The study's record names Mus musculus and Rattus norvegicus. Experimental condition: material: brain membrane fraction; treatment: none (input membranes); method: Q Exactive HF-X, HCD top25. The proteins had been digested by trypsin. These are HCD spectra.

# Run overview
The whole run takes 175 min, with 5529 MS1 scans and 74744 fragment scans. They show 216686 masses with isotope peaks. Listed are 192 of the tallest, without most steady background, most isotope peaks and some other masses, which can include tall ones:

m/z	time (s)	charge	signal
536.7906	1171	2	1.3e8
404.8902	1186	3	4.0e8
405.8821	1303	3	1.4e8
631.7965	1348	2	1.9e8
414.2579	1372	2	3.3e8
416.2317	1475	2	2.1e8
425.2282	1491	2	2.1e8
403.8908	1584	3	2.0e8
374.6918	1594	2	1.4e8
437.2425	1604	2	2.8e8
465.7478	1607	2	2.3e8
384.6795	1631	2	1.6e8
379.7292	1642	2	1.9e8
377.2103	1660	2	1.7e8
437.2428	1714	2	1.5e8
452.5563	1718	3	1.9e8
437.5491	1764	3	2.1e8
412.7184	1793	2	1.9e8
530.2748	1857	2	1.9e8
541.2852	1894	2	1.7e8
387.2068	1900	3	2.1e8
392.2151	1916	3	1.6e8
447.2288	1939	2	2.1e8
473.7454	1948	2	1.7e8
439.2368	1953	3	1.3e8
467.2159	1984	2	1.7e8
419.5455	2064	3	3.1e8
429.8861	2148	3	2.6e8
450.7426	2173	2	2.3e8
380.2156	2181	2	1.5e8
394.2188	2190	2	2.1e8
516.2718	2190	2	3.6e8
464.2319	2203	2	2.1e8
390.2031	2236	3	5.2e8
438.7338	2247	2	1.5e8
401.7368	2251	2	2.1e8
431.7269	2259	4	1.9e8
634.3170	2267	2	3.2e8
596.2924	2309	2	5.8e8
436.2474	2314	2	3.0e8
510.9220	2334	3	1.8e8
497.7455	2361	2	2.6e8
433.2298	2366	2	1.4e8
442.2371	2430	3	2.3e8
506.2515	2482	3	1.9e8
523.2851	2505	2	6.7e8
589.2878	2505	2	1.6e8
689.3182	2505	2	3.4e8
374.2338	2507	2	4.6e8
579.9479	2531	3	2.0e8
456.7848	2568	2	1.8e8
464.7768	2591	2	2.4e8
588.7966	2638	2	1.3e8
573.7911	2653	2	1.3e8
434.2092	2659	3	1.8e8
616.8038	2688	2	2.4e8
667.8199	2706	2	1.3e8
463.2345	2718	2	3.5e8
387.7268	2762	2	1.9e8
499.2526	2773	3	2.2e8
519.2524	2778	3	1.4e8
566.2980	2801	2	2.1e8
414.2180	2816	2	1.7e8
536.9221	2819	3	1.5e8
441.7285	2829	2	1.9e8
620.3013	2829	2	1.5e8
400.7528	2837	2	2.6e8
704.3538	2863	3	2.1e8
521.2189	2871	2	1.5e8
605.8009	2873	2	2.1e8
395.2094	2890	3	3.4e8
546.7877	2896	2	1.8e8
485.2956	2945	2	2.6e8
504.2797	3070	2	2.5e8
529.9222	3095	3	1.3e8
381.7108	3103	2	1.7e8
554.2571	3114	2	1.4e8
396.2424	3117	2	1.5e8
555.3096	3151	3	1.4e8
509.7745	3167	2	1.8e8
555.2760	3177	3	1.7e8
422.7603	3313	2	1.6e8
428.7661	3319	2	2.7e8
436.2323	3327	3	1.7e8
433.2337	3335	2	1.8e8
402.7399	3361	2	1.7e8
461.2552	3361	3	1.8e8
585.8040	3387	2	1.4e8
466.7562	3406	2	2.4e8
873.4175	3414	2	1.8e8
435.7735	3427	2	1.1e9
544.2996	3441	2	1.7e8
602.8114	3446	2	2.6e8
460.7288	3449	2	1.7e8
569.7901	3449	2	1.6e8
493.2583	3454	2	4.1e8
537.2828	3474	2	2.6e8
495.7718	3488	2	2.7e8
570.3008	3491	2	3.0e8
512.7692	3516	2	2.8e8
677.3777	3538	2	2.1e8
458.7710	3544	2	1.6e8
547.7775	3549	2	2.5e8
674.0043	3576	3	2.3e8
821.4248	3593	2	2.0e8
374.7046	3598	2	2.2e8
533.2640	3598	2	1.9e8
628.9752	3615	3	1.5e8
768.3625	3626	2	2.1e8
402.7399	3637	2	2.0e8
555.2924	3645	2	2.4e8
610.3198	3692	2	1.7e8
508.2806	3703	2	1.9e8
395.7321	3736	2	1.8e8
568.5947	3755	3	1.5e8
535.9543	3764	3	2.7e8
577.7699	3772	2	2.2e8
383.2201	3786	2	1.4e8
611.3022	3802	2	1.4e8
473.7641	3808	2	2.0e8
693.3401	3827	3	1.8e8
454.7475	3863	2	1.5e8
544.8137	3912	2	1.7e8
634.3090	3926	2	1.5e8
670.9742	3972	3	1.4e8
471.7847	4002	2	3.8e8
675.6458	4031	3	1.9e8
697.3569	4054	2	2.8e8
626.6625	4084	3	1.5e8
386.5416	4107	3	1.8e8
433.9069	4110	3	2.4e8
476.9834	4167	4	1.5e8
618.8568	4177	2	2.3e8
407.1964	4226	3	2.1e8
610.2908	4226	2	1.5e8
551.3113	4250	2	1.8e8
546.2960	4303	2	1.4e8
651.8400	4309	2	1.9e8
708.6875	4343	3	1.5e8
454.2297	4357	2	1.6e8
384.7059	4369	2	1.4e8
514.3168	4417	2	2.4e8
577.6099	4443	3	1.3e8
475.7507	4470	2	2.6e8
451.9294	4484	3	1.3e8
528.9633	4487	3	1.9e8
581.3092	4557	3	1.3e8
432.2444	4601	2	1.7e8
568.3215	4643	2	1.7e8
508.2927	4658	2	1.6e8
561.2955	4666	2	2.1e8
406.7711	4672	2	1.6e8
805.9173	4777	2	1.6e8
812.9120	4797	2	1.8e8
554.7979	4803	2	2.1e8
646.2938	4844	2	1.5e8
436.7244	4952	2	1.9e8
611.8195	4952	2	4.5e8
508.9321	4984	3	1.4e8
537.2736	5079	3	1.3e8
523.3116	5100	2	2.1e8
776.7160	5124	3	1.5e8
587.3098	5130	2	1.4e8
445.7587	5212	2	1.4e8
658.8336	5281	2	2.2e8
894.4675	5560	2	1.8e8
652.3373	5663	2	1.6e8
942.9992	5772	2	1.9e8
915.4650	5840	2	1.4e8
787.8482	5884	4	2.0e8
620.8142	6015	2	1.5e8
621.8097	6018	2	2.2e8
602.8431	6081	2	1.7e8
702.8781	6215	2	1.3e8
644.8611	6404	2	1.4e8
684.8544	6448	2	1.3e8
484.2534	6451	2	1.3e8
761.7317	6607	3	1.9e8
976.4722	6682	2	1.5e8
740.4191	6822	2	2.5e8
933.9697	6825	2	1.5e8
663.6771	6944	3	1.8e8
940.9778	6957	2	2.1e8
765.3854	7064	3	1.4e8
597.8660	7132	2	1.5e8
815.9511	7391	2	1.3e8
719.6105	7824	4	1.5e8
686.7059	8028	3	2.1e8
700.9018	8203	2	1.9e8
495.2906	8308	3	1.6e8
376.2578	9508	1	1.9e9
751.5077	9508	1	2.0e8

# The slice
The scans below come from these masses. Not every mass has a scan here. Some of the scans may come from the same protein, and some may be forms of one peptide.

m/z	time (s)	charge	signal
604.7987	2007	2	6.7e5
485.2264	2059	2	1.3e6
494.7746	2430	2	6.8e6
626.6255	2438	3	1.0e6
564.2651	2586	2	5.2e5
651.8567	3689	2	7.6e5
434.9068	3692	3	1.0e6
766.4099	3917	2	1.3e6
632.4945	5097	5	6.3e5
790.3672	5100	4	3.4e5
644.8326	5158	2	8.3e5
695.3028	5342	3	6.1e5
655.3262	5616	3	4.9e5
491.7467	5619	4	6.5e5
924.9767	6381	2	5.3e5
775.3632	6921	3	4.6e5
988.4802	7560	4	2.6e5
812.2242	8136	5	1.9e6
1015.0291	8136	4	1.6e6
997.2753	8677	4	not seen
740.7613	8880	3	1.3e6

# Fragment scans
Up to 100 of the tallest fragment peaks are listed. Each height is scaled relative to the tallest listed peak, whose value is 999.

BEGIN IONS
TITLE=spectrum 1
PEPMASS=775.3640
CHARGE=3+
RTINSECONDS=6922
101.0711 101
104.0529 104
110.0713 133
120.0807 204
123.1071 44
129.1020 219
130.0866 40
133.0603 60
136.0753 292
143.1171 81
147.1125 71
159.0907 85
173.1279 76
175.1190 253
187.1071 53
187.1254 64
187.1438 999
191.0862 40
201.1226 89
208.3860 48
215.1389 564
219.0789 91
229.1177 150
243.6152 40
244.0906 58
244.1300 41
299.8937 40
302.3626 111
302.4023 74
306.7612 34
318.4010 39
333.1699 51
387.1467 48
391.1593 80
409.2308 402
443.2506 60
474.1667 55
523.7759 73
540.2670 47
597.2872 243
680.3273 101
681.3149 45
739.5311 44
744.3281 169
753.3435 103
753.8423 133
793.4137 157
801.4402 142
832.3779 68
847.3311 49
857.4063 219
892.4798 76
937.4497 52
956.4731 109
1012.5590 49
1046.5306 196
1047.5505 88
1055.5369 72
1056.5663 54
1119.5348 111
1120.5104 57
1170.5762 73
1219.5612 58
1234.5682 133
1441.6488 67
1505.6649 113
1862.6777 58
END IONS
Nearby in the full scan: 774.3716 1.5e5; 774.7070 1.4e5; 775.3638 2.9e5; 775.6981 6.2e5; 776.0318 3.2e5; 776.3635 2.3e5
Sequence: TIIDMSSAN(deam)GVDYVIM(ox)GMPHR
Certainty: uncertain
Competing matches: none found
Source protein: 2-oxoglutarate dehydrogenase complex component E1 (Ogdh, Q60597), if the peptide is right
Annotation:
104.0529	imm M
110.0713	imm H
136.0753	imm Y
175.1190	y1
187.1438	a2
191.0862	MS-28 internal
201.1226	ID-28 internal
215.1389	b2
219.0789	MS internal
229.1177	ID internal
244.0906	AN(deam)G internal
387.1467	N(deam)GVD internal
409.2308	y3
443.2506	b4
540.2670	y4
597.2872	y5
680.3273	y6-64
744.3281	y6
753.3435	y13(2+)
753.8423	y13(2+) iso1
793.4137	y7-64
832.3779	y15(2+)
857.4063	y7
892.4798	y8-64
956.4731	y8
1055.5369	y9-64
1119.5348	y9
1170.5762	y10-64
1234.5682	y10
1505.6649	y13

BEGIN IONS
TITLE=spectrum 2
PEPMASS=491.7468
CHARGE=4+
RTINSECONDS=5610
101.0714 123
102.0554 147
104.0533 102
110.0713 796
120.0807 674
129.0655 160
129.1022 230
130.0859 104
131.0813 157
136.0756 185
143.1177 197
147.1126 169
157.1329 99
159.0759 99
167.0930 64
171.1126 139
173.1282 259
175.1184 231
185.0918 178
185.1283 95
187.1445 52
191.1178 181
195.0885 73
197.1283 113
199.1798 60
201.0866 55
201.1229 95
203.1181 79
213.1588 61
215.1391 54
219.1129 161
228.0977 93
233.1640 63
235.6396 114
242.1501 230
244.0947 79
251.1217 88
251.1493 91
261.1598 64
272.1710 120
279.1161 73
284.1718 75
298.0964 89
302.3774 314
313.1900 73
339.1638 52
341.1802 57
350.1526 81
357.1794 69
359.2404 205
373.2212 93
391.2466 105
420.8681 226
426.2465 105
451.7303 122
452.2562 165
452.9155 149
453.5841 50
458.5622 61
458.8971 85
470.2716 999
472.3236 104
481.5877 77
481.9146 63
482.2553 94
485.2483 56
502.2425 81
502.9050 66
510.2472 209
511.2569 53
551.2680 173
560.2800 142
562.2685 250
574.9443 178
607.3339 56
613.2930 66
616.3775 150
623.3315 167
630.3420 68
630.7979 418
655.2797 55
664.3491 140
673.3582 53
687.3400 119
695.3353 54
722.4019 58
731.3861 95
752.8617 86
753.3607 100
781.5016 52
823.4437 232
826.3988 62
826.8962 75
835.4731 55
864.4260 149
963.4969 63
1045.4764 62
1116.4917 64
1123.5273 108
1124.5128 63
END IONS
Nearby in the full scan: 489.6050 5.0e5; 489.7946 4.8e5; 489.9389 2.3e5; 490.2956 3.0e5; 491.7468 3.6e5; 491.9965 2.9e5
Sequence: AGLAFMLHC(cam)VAEGHPTPR
Certainty: secure
Competing matches: none found
Source protein: Immunoglobulin superfamily containing leucine-rich repeat protein 2 (Islr2, Q5RKR3)
Annotation:
101.0714	a2
102.0554	imm E
104.0533	imm M
110.0713	imm H
120.0807	imm F
129.0655	b2
143.1177	GL-28 internal
157.1329	LA-28 internal
167.0930	GH-28 internal
171.1126	GL internal
175.1184	y1
185.1283	LA internal
191.1178	AF-28 internal
195.0885	GH internal
201.0866	AE internal
203.1181	y5(3+)
219.1129	AF internal
235.6396	y4(2+)
242.1501	b3
251.1217	FM-28 internal
251.1493	LH internal
272.1710	y2
279.1161	FM internal
298.0964	HC(cam) internal
313.1900	b4
350.1526	AFM internal
357.1794	VAEG internal
373.2212	y3
420.8681	y11(3+)
452.2562	y4-18
458.5622	y12(3+)
458.8971	y12(3+) iso1
470.2716	y4
482.2553	y9(2+)
502.2425	y13(3+)
510.2472	LHC(cam)V internal
511.2569	LHC(cam)V internal iso1
551.2680	y14(3+)
562.2685	y10(2+)
574.9443	y15(3+)
607.3339	y5
630.7979	y11(2+)
664.3491	y6
687.3400	y12(2+)
752.8617	y13(2+)
753.3607	y13(2+) iso1
826.3988	y14(2+)
826.8962	y14(2+) iso1
864.4260	y8
963.4969	y9
1123.5273	y10
1124.5128	y10 iso1

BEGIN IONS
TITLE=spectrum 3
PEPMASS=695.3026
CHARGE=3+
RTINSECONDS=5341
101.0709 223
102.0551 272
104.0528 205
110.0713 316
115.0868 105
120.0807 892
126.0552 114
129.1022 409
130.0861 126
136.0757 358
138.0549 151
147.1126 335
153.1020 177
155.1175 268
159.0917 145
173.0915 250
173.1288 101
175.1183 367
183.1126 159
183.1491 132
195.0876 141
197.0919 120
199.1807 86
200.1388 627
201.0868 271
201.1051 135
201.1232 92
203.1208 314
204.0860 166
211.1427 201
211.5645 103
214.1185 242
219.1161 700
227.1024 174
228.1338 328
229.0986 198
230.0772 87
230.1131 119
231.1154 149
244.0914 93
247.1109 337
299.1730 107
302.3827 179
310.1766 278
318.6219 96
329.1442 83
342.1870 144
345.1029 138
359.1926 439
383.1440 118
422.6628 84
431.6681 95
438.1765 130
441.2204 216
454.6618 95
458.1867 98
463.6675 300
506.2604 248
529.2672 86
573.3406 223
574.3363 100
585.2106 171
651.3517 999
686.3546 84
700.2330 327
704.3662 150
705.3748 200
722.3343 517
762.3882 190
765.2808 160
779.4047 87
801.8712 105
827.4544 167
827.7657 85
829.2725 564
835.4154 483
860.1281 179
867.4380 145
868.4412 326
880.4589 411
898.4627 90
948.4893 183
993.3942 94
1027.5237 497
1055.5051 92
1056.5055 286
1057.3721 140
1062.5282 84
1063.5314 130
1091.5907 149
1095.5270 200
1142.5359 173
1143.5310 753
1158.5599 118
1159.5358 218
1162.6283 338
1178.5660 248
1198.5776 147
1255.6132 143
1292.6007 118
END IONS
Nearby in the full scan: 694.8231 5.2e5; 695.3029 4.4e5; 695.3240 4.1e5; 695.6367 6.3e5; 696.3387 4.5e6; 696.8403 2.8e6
Sequence: GHNEM(ox)DEPMFTQPLMYK
Certainty: secure
Competing matches: none found
Source protein: 2-oxoglutarate dehydrogenase complex component E1 (Ogdh, Q60597) (or a close relative)
Annotation:
101.0709	imm Q
102.0551	imm E
104.0528	imm M
110.0713	imm H
120.0807	imm F
129.1022	y1-18
130.0861	y1-17
136.0757	imm Y
147.1126	y1
195.0876	b2
310.1766	y2
342.1870	PLM internal
438.1765	b4
441.2204	y3
454.6618	b8-18(2+)
463.6675	b8(2+)
585.2106	b5
651.3517	y5
700.2330	b6
762.3882	y6-17
765.2808	b7-64
779.4047	y6
829.2725	b7
880.4589	y7
1027.5237	y8
1057.3721	b9
1158.5599	y9
1255.6132	y10

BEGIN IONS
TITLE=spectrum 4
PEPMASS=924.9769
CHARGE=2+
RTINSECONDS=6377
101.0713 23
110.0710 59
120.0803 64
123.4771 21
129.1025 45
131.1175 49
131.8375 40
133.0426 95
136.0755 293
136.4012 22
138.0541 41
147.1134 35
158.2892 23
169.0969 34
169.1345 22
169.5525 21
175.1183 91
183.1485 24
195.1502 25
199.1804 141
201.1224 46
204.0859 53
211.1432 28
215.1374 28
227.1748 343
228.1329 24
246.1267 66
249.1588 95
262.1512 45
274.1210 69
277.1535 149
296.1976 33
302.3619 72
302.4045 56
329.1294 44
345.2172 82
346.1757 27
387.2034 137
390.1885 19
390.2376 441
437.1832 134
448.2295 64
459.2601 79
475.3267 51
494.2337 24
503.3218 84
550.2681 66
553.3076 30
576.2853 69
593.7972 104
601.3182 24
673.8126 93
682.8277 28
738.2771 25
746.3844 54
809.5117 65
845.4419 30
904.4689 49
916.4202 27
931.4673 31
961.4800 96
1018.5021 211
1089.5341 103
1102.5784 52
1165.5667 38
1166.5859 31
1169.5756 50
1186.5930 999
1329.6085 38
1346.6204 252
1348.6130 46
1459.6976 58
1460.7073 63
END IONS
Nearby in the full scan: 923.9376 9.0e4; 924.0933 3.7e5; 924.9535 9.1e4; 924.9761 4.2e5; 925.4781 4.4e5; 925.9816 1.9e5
Sequence: LLYLC(cam)PAGGGTAVQWSR
Certainty: secure
Competing matches: none found
Source protein: Immunoglobulin superfamily containing leucine-rich repeat protein 2 (Islr2, Q5RKR3)
Annotation:
101.0713	imm Q
133.0426	imm C(cam)
136.0755	imm Y
169.0969	PA internal
175.1183	y1
199.1804	a2
227.1748	b2
228.1329	VQ internal
246.1267	LC(cam)-28 internal
249.1588	LY-28 internal
262.1512	y2
274.1210	LC(cam) internal
277.1535	LY internal
329.1294	C(cam)PA internal
390.2376	b3
437.1832	YLC(cam) internal
448.2295	y3
475.3267	a4
503.3218	b4
550.2681	LYLC(cam) internal
576.2853	y4
593.7972	y12(2+)
673.8126	y13(2+)
746.3844	y6
904.4689	y8
961.4800	y9
1018.5021	y10
1089.5341	y11
1169.5756	y12-17
1186.5930	y12
1329.6085	y13-17
1346.6204	y13
1459.6976	y14
1460.7073	y14 iso1

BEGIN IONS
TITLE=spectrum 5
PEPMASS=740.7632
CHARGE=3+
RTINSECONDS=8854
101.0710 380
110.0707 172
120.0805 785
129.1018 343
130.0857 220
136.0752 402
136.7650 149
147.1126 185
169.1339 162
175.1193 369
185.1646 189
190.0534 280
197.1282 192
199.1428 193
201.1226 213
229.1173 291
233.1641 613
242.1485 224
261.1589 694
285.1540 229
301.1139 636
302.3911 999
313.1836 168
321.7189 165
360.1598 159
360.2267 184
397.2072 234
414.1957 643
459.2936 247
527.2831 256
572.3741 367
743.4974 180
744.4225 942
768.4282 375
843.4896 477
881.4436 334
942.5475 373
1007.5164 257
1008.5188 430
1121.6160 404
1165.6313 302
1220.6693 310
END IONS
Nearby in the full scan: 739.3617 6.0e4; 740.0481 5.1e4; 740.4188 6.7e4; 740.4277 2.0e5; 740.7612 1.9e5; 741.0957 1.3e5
Sequence: no confident match

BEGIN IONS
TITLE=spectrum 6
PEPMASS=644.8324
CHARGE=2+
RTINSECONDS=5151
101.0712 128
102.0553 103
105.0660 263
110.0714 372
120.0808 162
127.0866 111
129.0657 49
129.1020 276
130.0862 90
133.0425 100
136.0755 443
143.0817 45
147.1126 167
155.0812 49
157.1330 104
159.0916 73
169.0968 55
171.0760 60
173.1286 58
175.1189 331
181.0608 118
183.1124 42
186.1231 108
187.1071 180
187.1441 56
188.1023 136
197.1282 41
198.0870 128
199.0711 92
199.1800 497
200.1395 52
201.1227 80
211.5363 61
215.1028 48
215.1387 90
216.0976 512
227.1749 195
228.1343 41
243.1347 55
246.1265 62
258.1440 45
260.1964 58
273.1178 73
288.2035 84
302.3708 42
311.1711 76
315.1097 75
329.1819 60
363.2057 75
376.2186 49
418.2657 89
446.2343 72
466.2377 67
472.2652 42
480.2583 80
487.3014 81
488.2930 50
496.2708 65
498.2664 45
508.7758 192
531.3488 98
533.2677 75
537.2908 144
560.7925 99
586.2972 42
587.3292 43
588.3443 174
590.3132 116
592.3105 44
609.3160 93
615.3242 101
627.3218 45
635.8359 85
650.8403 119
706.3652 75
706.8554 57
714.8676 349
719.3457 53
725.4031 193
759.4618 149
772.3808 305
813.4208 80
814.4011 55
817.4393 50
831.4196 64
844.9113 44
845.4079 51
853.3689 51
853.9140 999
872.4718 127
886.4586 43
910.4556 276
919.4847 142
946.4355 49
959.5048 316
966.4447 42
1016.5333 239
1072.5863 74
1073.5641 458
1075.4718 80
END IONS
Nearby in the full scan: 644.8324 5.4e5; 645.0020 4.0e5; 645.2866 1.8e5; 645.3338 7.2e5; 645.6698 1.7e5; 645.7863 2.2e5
Sequence: SQGPC(cam)LDISALK
Certainty: probable
Competing matches: none found
Source protein: Formin-like protein 1 (Fmnl1, Q9JL26)
Annotation:
101.0712	imm Q
129.1020	y1-18
130.0862	y1-17
133.0425	imm C(cam)
147.1126	y1
188.1023	a2
198.0870	b2-18
199.0711	b2-17
216.0976	b2
260.1964	y2
273.1178	b3
315.1097	GPC(cam) internal
418.2657	y4
508.7758	y9(2+)
531.3488	y5
537.2908	y10(2+)
592.3105	y11-18(2+)
759.4618	y7
919.4847	y8
1016.5333	y9
1073.5641	y10

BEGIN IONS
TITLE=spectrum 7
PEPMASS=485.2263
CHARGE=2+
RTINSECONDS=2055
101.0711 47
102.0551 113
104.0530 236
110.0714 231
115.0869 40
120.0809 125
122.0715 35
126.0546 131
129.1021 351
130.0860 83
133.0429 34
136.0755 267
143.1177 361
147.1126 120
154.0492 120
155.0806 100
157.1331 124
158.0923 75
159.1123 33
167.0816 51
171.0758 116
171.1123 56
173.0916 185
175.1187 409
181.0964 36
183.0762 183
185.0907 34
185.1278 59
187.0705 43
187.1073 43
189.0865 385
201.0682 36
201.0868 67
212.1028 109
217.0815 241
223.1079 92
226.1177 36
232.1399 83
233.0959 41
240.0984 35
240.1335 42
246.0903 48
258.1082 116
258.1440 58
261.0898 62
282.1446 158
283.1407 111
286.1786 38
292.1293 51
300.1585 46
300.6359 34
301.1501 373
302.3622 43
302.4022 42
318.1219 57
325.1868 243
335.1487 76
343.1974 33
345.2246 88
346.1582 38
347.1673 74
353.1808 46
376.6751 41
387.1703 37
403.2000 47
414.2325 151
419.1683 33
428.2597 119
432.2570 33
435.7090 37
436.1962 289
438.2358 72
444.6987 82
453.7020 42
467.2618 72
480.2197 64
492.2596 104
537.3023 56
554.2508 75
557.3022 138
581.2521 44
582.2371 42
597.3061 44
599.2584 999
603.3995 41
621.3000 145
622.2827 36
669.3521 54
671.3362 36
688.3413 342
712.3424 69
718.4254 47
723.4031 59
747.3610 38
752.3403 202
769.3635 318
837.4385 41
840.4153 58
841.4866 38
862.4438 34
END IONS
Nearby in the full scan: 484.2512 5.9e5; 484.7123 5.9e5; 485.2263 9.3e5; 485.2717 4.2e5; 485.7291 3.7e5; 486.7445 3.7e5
Sequence: EAGIYTC(cam)R
Certainty: secure
Competing matches: none found
Source protein: Immunoglobulin superfamily containing leucine-rich repeat protein 2 (Islr2, Q5RKR3)
Annotation:
102.0551	a1
133.0429	imm C(cam)
136.0755	imm Y
158.0923	y1-17
173.0916	a2
175.1187	y1
183.0762	b2-18
201.0868	b2
240.0984	b3-18
258.1082	b3
318.1219	y2-17
335.1487	y2
353.1808	b4-18
376.6751	y6-17(2+)
419.1683	y3-17
436.1962	y3
581.2521	y4-18
582.2371	y4-17
599.2584	y4
712.3424	y5
752.3403	y6-17
769.3635	y6

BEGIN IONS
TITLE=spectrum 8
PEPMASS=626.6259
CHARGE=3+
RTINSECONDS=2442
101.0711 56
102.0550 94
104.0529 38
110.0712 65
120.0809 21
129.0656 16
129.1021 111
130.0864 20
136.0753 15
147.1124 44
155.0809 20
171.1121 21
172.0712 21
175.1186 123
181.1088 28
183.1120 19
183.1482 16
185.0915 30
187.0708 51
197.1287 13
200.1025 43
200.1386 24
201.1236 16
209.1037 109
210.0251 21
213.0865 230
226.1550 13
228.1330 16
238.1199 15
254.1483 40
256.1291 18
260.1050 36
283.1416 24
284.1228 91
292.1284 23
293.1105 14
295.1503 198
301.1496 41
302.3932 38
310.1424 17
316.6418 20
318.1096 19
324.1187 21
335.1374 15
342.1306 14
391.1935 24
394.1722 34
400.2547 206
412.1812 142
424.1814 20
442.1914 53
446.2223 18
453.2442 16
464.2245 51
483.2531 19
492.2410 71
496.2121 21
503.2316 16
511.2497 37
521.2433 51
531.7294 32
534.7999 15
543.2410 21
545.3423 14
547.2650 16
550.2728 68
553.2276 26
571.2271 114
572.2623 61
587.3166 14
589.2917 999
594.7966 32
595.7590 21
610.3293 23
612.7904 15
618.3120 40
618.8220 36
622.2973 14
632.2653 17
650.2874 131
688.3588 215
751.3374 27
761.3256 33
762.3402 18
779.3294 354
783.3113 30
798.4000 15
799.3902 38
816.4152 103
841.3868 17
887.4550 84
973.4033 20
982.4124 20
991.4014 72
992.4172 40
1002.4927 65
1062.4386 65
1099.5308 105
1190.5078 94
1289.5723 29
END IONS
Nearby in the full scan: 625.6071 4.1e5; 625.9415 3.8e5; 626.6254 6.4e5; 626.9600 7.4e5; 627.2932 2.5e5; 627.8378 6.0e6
Sequence: HAPGTGEEPDAQVPTSER
Certainty: secure
Competing matches: none found
Source protein: Immunoglobulin superfamily containing leucine-rich repeat protein 2 (Islr2, Q5RKR3)
Annotation:
101.0711	imm Q
102.0550	imm E
110.0712	imm H
155.0809	PG internal
175.1186	y1
181.1088	a2
185.0915	PD-28 internal
187.0708	GE internal
197.1287	VP internal
200.1025	AQ internal
200.1386	QV-28 internal
209.1037	b2
213.0865	PD internal
228.1330	QV internal
238.1199	PGT-18 internal
256.1291	PGT internal
284.1228	PDA internal
295.1503	y5(2+)
316.6418	b7-18(2+)
324.1187	EPD-18 internal
342.1306	EPD internal
391.1935	y3
412.1812	PDAQ internal
442.1914	PGTGE internal
464.2245	b5
492.2410	y4
496.2121	b10(2+)
503.2316	b6-18
511.2497	PDAQV internal
521.2433	b6
531.7294	b11(2+)
550.2728	y10(2+)
571.2271	PGTGEE internal
572.2623	y5-17
589.2917	y5
595.7590	b12(2+)
622.2973	a7
650.2874	b7
688.3588	y6
751.3374	a8
761.3256	b8-18
762.3402	b8-18 iso1
779.3294	b8
798.4000	y7-18
799.3902	y7-17
816.4152	y7
887.4550	y8
973.4033	b10-18
991.4014	b10
992.4172	b10 iso1
1002.4927	y9
1062.4386	b11
1099.5308	y10
1190.5078	b12
1289.5723	b13

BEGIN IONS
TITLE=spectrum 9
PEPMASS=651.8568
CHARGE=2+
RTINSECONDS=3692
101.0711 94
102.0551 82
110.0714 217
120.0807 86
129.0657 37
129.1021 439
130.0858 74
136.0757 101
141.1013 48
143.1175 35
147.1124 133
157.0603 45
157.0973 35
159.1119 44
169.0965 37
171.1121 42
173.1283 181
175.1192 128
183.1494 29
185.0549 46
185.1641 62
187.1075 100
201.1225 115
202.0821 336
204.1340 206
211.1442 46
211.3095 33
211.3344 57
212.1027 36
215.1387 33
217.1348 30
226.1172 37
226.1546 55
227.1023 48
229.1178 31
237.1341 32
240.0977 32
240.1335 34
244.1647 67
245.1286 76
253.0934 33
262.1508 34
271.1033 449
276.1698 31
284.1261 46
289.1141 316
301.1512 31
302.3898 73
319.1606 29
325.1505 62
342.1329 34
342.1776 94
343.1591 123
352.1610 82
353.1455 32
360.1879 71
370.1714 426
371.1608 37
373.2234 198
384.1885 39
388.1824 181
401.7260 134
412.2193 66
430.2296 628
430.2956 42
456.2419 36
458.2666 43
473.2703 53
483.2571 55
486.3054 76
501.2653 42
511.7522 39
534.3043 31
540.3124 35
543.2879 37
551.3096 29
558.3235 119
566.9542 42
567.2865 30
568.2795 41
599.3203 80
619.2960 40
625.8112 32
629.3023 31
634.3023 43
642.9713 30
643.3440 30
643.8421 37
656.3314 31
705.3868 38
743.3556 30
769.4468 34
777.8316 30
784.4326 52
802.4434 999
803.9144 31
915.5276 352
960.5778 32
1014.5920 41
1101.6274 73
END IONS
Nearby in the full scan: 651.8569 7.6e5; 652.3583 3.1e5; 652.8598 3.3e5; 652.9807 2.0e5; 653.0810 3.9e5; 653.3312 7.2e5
Sequence: SNSVLPFKPEGK
Certainty: secure
Competing matches: none found
Source protein: Immunoglobulin superfamily containing leucine-rich repeat protein 2 (Islr2, Q5RKR3)
Annotation:
102.0551	imm E
120.0807	imm F
129.1021	y1-18
130.0858	y1-17
147.1124	y1
183.1494	LP-28 internal
185.0549	b2-17
187.1075	y2-17
202.0821	b2
204.1340	y2
211.1442	LP internal
217.1348	PF-28 internal
226.1546	KP internal
227.1023	PE internal
245.1286	PF internal
271.1033	b3-18
276.1698	FK internal
284.1261	PEG internal
289.1141	b3
301.1512	NSV internal
360.1879	a4
370.1714	b4-18
373.2234	PFK internal
388.1824	b4
401.7260	y7(2+)
412.2193	y4-18
430.2296	y4
458.2666	y8(2+)
473.2703	a5
483.2571	b5-18
486.3054	LPFK internal
501.2653	b5
540.3124	y5-18
558.3235	y5
599.3203	PFKPE internal
643.3440	p-17(2+)
643.8421	p-17(2+) iso1
656.3314	PFKPEG internal
705.3868	y6
784.4326	y7-18
802.4434	y7
915.5276	y8
1014.5920	y9
1101.6274	y10

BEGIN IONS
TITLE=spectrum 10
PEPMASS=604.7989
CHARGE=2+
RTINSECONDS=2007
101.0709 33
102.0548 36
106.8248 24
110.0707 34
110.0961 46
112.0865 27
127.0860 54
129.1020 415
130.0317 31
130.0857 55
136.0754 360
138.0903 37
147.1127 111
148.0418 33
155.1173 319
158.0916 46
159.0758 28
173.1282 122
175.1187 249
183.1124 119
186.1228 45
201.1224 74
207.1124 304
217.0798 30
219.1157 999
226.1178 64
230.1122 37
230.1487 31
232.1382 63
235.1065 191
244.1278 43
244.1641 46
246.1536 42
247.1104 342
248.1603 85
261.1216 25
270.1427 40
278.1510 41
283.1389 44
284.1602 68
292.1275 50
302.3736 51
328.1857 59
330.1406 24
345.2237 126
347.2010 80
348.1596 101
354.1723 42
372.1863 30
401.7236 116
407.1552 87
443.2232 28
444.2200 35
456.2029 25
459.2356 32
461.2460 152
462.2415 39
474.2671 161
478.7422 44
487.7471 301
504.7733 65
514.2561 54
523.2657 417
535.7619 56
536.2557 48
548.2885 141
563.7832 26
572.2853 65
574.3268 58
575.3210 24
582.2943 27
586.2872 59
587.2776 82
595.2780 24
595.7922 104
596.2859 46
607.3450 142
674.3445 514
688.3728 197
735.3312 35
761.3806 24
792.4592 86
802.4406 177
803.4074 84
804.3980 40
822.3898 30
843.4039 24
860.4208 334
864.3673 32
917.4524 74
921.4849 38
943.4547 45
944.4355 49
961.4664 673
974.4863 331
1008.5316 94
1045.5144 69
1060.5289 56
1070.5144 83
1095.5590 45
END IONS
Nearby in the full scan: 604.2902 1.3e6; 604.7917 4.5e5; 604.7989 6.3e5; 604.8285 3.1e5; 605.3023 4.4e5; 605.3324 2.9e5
Sequence: unassigned
Several fragments fit a peptide of similar m/z: M(ox)VTGDNINTAR (2+), giving y1 175.1187, y2 246.1536, b2 247.1104, y3 347.2010, b3 348.1596, y4 461.2460, y5 574.3268, y6 688.3728, y7 803.4074, y8 860.4208, y9 961.4664, y10 1060.5289

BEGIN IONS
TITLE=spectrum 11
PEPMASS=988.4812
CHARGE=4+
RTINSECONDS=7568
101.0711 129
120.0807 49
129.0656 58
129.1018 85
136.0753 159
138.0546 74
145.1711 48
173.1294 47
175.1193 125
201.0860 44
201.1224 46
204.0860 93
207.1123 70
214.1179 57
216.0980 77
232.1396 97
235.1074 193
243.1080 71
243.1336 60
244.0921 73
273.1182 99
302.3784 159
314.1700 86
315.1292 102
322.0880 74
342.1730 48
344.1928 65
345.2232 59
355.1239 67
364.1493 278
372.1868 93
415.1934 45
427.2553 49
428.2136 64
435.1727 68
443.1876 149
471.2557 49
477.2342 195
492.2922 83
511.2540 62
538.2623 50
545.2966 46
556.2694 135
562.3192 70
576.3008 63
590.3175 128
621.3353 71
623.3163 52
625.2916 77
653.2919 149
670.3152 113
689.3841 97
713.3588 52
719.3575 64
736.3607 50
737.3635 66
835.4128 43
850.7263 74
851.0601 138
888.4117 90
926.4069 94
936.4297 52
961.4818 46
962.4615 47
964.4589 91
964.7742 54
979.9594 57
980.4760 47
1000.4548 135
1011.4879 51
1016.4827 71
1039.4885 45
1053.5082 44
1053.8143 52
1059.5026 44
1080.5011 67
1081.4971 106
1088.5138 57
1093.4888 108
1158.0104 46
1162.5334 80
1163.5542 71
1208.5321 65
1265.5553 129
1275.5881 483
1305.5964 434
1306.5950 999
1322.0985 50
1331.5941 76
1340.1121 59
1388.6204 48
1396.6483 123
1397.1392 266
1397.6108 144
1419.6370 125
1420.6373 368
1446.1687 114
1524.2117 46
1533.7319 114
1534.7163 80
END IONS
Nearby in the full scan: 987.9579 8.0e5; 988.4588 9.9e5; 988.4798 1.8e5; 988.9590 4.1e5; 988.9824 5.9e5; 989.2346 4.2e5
Sequence: YAELLVSQGVVNQPEYEEEISKYDKIC(cam)E(me)EAFTR
Certainty: favoured
Competing matches: YAELLVSQGVVNQPEYEEEISKYDKIC(cam)EE(me)AFTR (outside chance)
Same sequence; the site is what is uncertain.
Source protein: 2-oxoglutarate dehydrogenase complex component E1 (Ogdh, Q60597)
Annotation for the leading candidate:
101.0711	imm Q
120.0807	imm F
136.0753	imm Y
175.1193	y1
207.1123	a2
235.1074	b2
273.1182	SQG internal
314.1700	AEL internal
342.1730	VNQ internal
364.1493	b3
372.1868	VSQG internal
427.2553	AELL internal
428.2136	y10(3+)
477.2342	b4
562.3192	a5
590.3175	b5
623.3163	y5
689.3841	b6
850.7263	y20(3+)
851.0601	y20(3+) iso1
926.4069	y7
961.4818	b9
964.4589	y23(3+)
1016.4827	y16(2+)
1039.4885	y8
1162.5334	y18(2+)
1265.5553	y10-17
1275.5881	y20(2+)
1396.6483	y22(2+)
1397.1392	y22(2+) iso1
1446.1687	y23(2+)
1524.2117	y25(2+)

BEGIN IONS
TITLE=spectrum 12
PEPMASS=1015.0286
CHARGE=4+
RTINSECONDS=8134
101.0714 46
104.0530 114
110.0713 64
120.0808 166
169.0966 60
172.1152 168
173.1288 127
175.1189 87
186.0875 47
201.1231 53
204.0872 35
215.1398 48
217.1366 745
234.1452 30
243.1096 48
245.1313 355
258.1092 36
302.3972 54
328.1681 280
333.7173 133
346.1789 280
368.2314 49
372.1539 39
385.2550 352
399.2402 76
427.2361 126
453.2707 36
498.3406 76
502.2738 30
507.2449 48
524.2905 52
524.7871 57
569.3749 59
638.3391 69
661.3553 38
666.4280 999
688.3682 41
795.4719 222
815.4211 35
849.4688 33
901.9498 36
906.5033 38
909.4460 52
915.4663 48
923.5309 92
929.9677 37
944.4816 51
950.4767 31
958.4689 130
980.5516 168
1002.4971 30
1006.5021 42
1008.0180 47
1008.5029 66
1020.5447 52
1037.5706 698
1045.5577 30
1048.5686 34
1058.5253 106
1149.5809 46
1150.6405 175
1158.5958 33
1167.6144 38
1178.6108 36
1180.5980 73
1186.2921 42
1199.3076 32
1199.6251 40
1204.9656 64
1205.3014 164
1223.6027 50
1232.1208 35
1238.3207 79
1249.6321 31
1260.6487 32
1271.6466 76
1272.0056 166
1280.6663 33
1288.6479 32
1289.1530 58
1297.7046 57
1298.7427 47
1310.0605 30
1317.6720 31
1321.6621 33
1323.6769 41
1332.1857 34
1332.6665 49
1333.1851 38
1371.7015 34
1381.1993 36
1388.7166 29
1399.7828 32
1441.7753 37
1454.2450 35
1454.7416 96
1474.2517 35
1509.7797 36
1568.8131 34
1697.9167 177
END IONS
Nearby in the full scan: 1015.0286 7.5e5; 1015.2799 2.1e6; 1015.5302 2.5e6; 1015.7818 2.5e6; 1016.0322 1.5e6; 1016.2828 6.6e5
Sequence: MLTVGGFYGLHESDLDKVFHLPTTTFIGGQEPALPLR
Certainty: secure
Competing matches: none found
Source protein: a variant or close relative of 2-oxoglutarate dehydrogenase complex component E1 (Ogdh, Q60597)
Annotation:
101.0714	imm Q
104.0530	imm M
110.0713	imm H
120.0808	imm F
169.0966	PA internal
173.1288	TV-28 internal
175.1189	y1
186.0875	GQ internal
201.1231	TV internal
215.1398	LT internal
217.1366	a2
243.1096	GGQ internal
245.1313	b2
258.1092	QE internal
328.1681	b3-18
333.7173	y6(2+)
346.1789	b3
368.2314	y3-17
372.1539	GGQE internal
385.2550	y3
427.2361	b4-18
453.2707	y8-18(2+)
498.3406	y4
502.2738	b5
569.3749	y5
661.3553	PTTTFI internal
666.4280	y6
795.4719	y7
849.4688	y16(2+)
906.5033	y8-17
923.5309	y8
980.5516	y9
1020.5447	y10-17
1037.5706	y10
1150.6405	y11
1180.5980	b21(2+)
1204.9656	y33(3+)
1205.3014	y33(3+) iso1
1271.6466	y35(3+)
1297.7046	y12
1321.6621	b24-17(2+)
1371.7015	b25-18(2+)
1509.7797	y27(2+)
1697.9167	y16

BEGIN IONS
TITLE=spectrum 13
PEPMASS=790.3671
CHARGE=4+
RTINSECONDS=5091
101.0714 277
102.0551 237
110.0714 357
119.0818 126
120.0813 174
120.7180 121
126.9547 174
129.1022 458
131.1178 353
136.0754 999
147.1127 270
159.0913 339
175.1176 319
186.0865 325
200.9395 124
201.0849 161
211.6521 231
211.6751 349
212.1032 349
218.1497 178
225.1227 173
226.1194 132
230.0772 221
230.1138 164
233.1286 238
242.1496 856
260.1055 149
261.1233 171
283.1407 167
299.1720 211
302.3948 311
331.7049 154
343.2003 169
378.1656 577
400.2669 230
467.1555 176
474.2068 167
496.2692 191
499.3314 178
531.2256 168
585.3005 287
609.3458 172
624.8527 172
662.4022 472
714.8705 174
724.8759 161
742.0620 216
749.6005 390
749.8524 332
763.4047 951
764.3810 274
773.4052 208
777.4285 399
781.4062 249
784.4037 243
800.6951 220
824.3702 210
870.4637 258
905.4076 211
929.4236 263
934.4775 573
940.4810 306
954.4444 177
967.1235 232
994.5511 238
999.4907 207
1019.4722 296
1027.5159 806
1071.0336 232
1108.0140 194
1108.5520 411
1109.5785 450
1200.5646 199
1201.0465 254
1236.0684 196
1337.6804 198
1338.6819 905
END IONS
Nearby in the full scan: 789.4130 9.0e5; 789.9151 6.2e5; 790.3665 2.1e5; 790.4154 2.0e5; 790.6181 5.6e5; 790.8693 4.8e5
Sequence: YPNAELAWC(cam)QEEHKNQGYYDYVKPR
Certainty: probable
Competing matches: none found
Source protein: 2-oxoglutarate dehydrogenase complex component E1 (Ogdh, Q60597)
Annotation:
101.0714	imm Q
102.0551	imm E
110.0714	imm H
136.0754	imm Y
159.0913	imm W
175.1176	y1
233.1286	a2
261.1233	b2
283.1407	PNA internal
331.7049	y5(2+)
378.1656	DYV internal
400.2669	y3
499.3314	y4
662.4022	y5
749.6005	y24(4+)
749.8524	y24(4+) iso1
777.4285	y6
800.6951	y18(3+)
824.3702	y19(3+)
940.4810	y7
954.4444	y15-18(2+)
1019.4722	b17-18(2+)
1027.5159	y16(2+)
1200.5646	y18(2+)
1201.0465	y18(2+) iso1
1236.0684	y19(2+)

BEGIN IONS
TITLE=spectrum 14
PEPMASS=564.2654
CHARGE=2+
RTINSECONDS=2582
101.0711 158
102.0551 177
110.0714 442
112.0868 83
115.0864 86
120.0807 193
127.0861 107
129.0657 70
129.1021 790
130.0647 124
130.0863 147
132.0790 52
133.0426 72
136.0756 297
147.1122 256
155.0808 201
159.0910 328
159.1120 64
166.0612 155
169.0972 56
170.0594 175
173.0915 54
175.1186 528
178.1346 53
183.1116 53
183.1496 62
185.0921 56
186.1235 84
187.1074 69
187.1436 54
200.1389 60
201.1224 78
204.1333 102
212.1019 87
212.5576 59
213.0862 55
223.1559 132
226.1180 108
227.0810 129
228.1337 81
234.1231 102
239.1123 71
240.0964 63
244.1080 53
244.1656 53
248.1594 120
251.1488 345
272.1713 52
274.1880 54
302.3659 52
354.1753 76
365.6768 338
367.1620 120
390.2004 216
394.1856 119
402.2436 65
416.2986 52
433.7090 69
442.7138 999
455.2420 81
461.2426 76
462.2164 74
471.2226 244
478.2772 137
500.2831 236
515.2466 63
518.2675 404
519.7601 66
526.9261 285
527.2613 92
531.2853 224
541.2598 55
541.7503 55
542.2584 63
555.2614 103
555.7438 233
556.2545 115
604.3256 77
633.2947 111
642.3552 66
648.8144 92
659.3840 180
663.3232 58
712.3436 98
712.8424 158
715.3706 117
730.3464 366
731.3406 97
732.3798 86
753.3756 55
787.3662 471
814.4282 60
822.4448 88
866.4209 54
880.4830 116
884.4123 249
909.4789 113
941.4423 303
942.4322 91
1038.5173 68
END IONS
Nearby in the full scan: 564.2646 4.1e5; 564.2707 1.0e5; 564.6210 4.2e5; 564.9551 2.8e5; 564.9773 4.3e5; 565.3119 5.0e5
Sequence: WGPGPDGASGAR
Certainty: secure
Competing matches: none found
Source protein: Immunoglobulin superfamily containing leucine-rich repeat protein 2 (Islr2, Q5RKR3)
Annotation:
112.0868	imm R-17
159.0910	imm W
175.1186	y1
212.1019	GPG internal
244.1080	b2
365.6768	y8(2+)
367.1620	PGPD internal
394.1856	y9(2+)
433.7090	y10-18(2+)
442.7138	y10(2+)
461.2426	y5
462.2164	y11-18(2+)
471.2226	y11(2+)
518.2675	y6
555.2614	p-18(2+)
555.7438	p-17(2+)
556.2545	p-17(2+) iso1
633.2947	y7
712.3436	y8-18
730.3464	y8
731.3406	y8 iso1
787.3662	y9
884.4123	y10
941.4423	y11
942.4322	y11 iso1
Probable second peptide in the scan: LHQQFESYKEQVR (3+), giving b2 251.1488, y2 274.1880, y3 402.2436, y4 531.2853, y5 659.3840, y6 822.4448, y7 909.4789, y8 1038.5173

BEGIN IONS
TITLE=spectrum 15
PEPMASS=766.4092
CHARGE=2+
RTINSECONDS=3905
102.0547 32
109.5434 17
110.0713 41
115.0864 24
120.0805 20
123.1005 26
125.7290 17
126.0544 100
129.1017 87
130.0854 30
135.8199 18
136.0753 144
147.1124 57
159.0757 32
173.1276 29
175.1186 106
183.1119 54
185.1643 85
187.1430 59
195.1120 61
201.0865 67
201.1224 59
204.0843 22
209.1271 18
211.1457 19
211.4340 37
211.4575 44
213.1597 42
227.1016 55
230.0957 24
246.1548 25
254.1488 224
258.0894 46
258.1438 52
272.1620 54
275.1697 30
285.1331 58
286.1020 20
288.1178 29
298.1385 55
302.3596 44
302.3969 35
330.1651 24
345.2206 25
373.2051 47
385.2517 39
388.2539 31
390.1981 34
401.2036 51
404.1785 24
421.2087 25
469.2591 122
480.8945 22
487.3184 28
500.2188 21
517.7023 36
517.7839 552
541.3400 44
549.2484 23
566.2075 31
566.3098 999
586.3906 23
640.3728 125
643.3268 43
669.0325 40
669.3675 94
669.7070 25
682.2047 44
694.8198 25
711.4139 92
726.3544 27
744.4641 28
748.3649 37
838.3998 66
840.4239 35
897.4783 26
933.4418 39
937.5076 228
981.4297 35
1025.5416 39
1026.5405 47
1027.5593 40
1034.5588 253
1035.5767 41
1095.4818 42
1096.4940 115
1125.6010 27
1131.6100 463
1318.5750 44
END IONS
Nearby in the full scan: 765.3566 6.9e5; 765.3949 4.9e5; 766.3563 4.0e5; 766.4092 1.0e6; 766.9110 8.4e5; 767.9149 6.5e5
Sequence: LSAEPPPEAPGTPLR
Certainty: secure
Competing matches: none found
Source protein: Immunoglobulin superfamily containing leucine-rich repeat protein 2 (Islr2, Q5RKR3)
Annotation:
102.0547	imm E
159.0757	SA internal
173.1276	a2
175.1186	y1
183.1119	b2-18
195.1120	PP internal
201.0865	AE internal
201.1224	b2
211.1457	PL internal
227.1016	EP internal
254.1488	b3-18
272.1620	b3
288.1178	SAE internal
298.1385	AEP internal
373.2051	a4
385.2517	y3
401.2036	b4
421.2087	EPPP internal
469.2591	y9(2+)
517.7839	y10(2+)
566.3098	y11(2+)
640.3728	y6
711.4139	y7
937.5076	y9
1034.5588	y10
1035.5767	y10 iso1
1131.6100	y11
Probable second peptide in the scan: GGGSFVQNNQPVGLR (2+), giving y3 345.2206, y5 541.3400, y8 897.4783, y9 1025.5416

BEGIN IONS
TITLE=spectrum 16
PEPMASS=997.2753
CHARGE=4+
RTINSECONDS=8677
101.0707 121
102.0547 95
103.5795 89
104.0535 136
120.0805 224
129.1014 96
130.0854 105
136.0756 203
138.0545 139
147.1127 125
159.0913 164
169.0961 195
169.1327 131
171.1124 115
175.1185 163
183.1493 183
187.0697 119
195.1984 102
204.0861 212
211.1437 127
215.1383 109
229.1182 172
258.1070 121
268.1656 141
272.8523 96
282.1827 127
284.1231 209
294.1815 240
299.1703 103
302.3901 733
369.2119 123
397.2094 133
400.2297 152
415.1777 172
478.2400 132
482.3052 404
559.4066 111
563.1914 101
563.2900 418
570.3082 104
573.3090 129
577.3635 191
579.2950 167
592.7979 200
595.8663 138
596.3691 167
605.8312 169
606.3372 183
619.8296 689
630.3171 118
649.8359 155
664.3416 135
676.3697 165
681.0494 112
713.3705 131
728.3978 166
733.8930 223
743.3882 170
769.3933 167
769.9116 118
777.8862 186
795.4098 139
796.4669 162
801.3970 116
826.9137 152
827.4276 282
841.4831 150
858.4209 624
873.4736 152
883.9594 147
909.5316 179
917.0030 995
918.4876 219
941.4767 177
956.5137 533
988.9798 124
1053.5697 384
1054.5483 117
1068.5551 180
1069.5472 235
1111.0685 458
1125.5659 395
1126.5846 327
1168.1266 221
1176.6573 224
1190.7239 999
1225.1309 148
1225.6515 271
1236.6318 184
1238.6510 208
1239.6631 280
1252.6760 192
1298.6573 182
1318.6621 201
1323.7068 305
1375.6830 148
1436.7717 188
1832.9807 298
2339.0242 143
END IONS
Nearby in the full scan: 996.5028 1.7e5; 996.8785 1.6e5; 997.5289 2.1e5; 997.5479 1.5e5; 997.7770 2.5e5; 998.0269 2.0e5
Sequence: GHHVAQLDPLGILDADLDSSVPADIISSTDKLDLAVFK
Certainty: secure
Competing matches: none found
Source protein: a variant or close relative of 2-oxoglutarate dehydrogenase complex component E1 (Ogdh, Q60597)
Annotation:
101.0707	imm Q
120.0805	imm F
129.1014	y1-18
130.0854	y1-17
147.1127	y1
268.1656	PLG internal
284.1231	PAD internal
294.1815	y2
299.1703	VAQ internal
397.2094	PADI internal
415.1777	LDAD internal
478.2400	b9(2+)
563.2900	b11(2+)
577.3635	y5
619.8296	b12(2+)
630.3171	b6
676.3697	b13(2+)
733.8930	b14(2+)
743.3882	b7
769.3933	b15(2+)
826.9137	b16(2+)
827.4276	b16(2+) iso1
858.4209	b8
917.0030	y17(2+)
1053.5697	y20(2+)
1068.5551	b10
1069.5472	b10 iso1
1111.0685	y21(2+)
1125.5659	b11
1126.5846	b11 iso1
1225.1309	y23(2+)
1225.6515	y23(2+) iso1
1238.6510	b12
1239.6631	b12 iso1
1323.7068	y12
1375.6830	b27(2+)
1436.7717	y13
1832.9807	y17

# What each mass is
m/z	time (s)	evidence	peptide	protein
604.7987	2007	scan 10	unlabelled	-
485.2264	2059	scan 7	EAGIYTC(cam)R	Islr2
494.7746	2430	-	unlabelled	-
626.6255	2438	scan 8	HAPGTGEEPDAQVPTSER	Islr2
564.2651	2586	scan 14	WGPGPDGASGAR	Islr2
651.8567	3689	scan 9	SNSVLPFKPEGK	Islr2
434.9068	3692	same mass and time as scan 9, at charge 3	SNSVLPFKPEGK	Islr2
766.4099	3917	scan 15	LSAEPPPEAPGTPLR	Islr2
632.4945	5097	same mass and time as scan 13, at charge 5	YPNAELAWC(cam)QEEHKNQGYYDYVKPR	Ogdh
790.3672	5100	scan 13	YPNAELAWC(cam)QEEHKNQGYYDYVKPR	Ogdh
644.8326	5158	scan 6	SQGPC(cam)LDISALK	Fmnl1
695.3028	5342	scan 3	GHNEM(ox)DEPMFTQPLMYK	Ogdh (or a close relative)
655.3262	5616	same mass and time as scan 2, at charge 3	AGLAFMLHC(cam)VAEGHPTPR	Islr2
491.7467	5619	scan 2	AGLAFMLHC(cam)VAEGHPTPR	Islr2
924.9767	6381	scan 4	LLYLC(cam)PAGGGTAVQWSR	Islr2
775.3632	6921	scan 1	TIIDMSSAN(deam)GVDYVIM(ox)GMPHR (only a guess)	Ogdh, if the peptide is right
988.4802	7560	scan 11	YAELLVSQGVVNQPEYEEEISKYDKIC(cam)E(me)EAFTR (site uncertain)	Ogdh
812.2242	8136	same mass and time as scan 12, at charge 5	MLTVGGFYGLHESDLDKVFHLPTTTFIGGQEPALPLR	a variant or close relative of Ogdh
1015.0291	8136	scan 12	MLTVGGFYGLHESDLDKVFHLPTTTFIGGQEPALPLR	a variant or close relative of Ogdh
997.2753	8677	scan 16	GHHVAQLDPLGILDADLDSSVPADIISSTDKLDLAVFK	a variant or close relative of Ogdh
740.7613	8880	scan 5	unlabelled	-

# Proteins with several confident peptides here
- Scans 2, 4, 7, 8, 9, 14 and 15: 7 peptides of Immunoglobulin superfamily containing leucine-rich repeat protein 2 (Islr2, Q5RKR3). These scans cover residues 237-269, 350-357, 381-398, 406-417, 509-520 and 529-545 of its 745 residues.
- Scans 3, 11, 12, 13 and 16: 5 peptides of 2-oxoglutarate dehydrogenase complex component E1 (Ogdh, Q60597) or of its close relatives. Scan 1 may belong here too.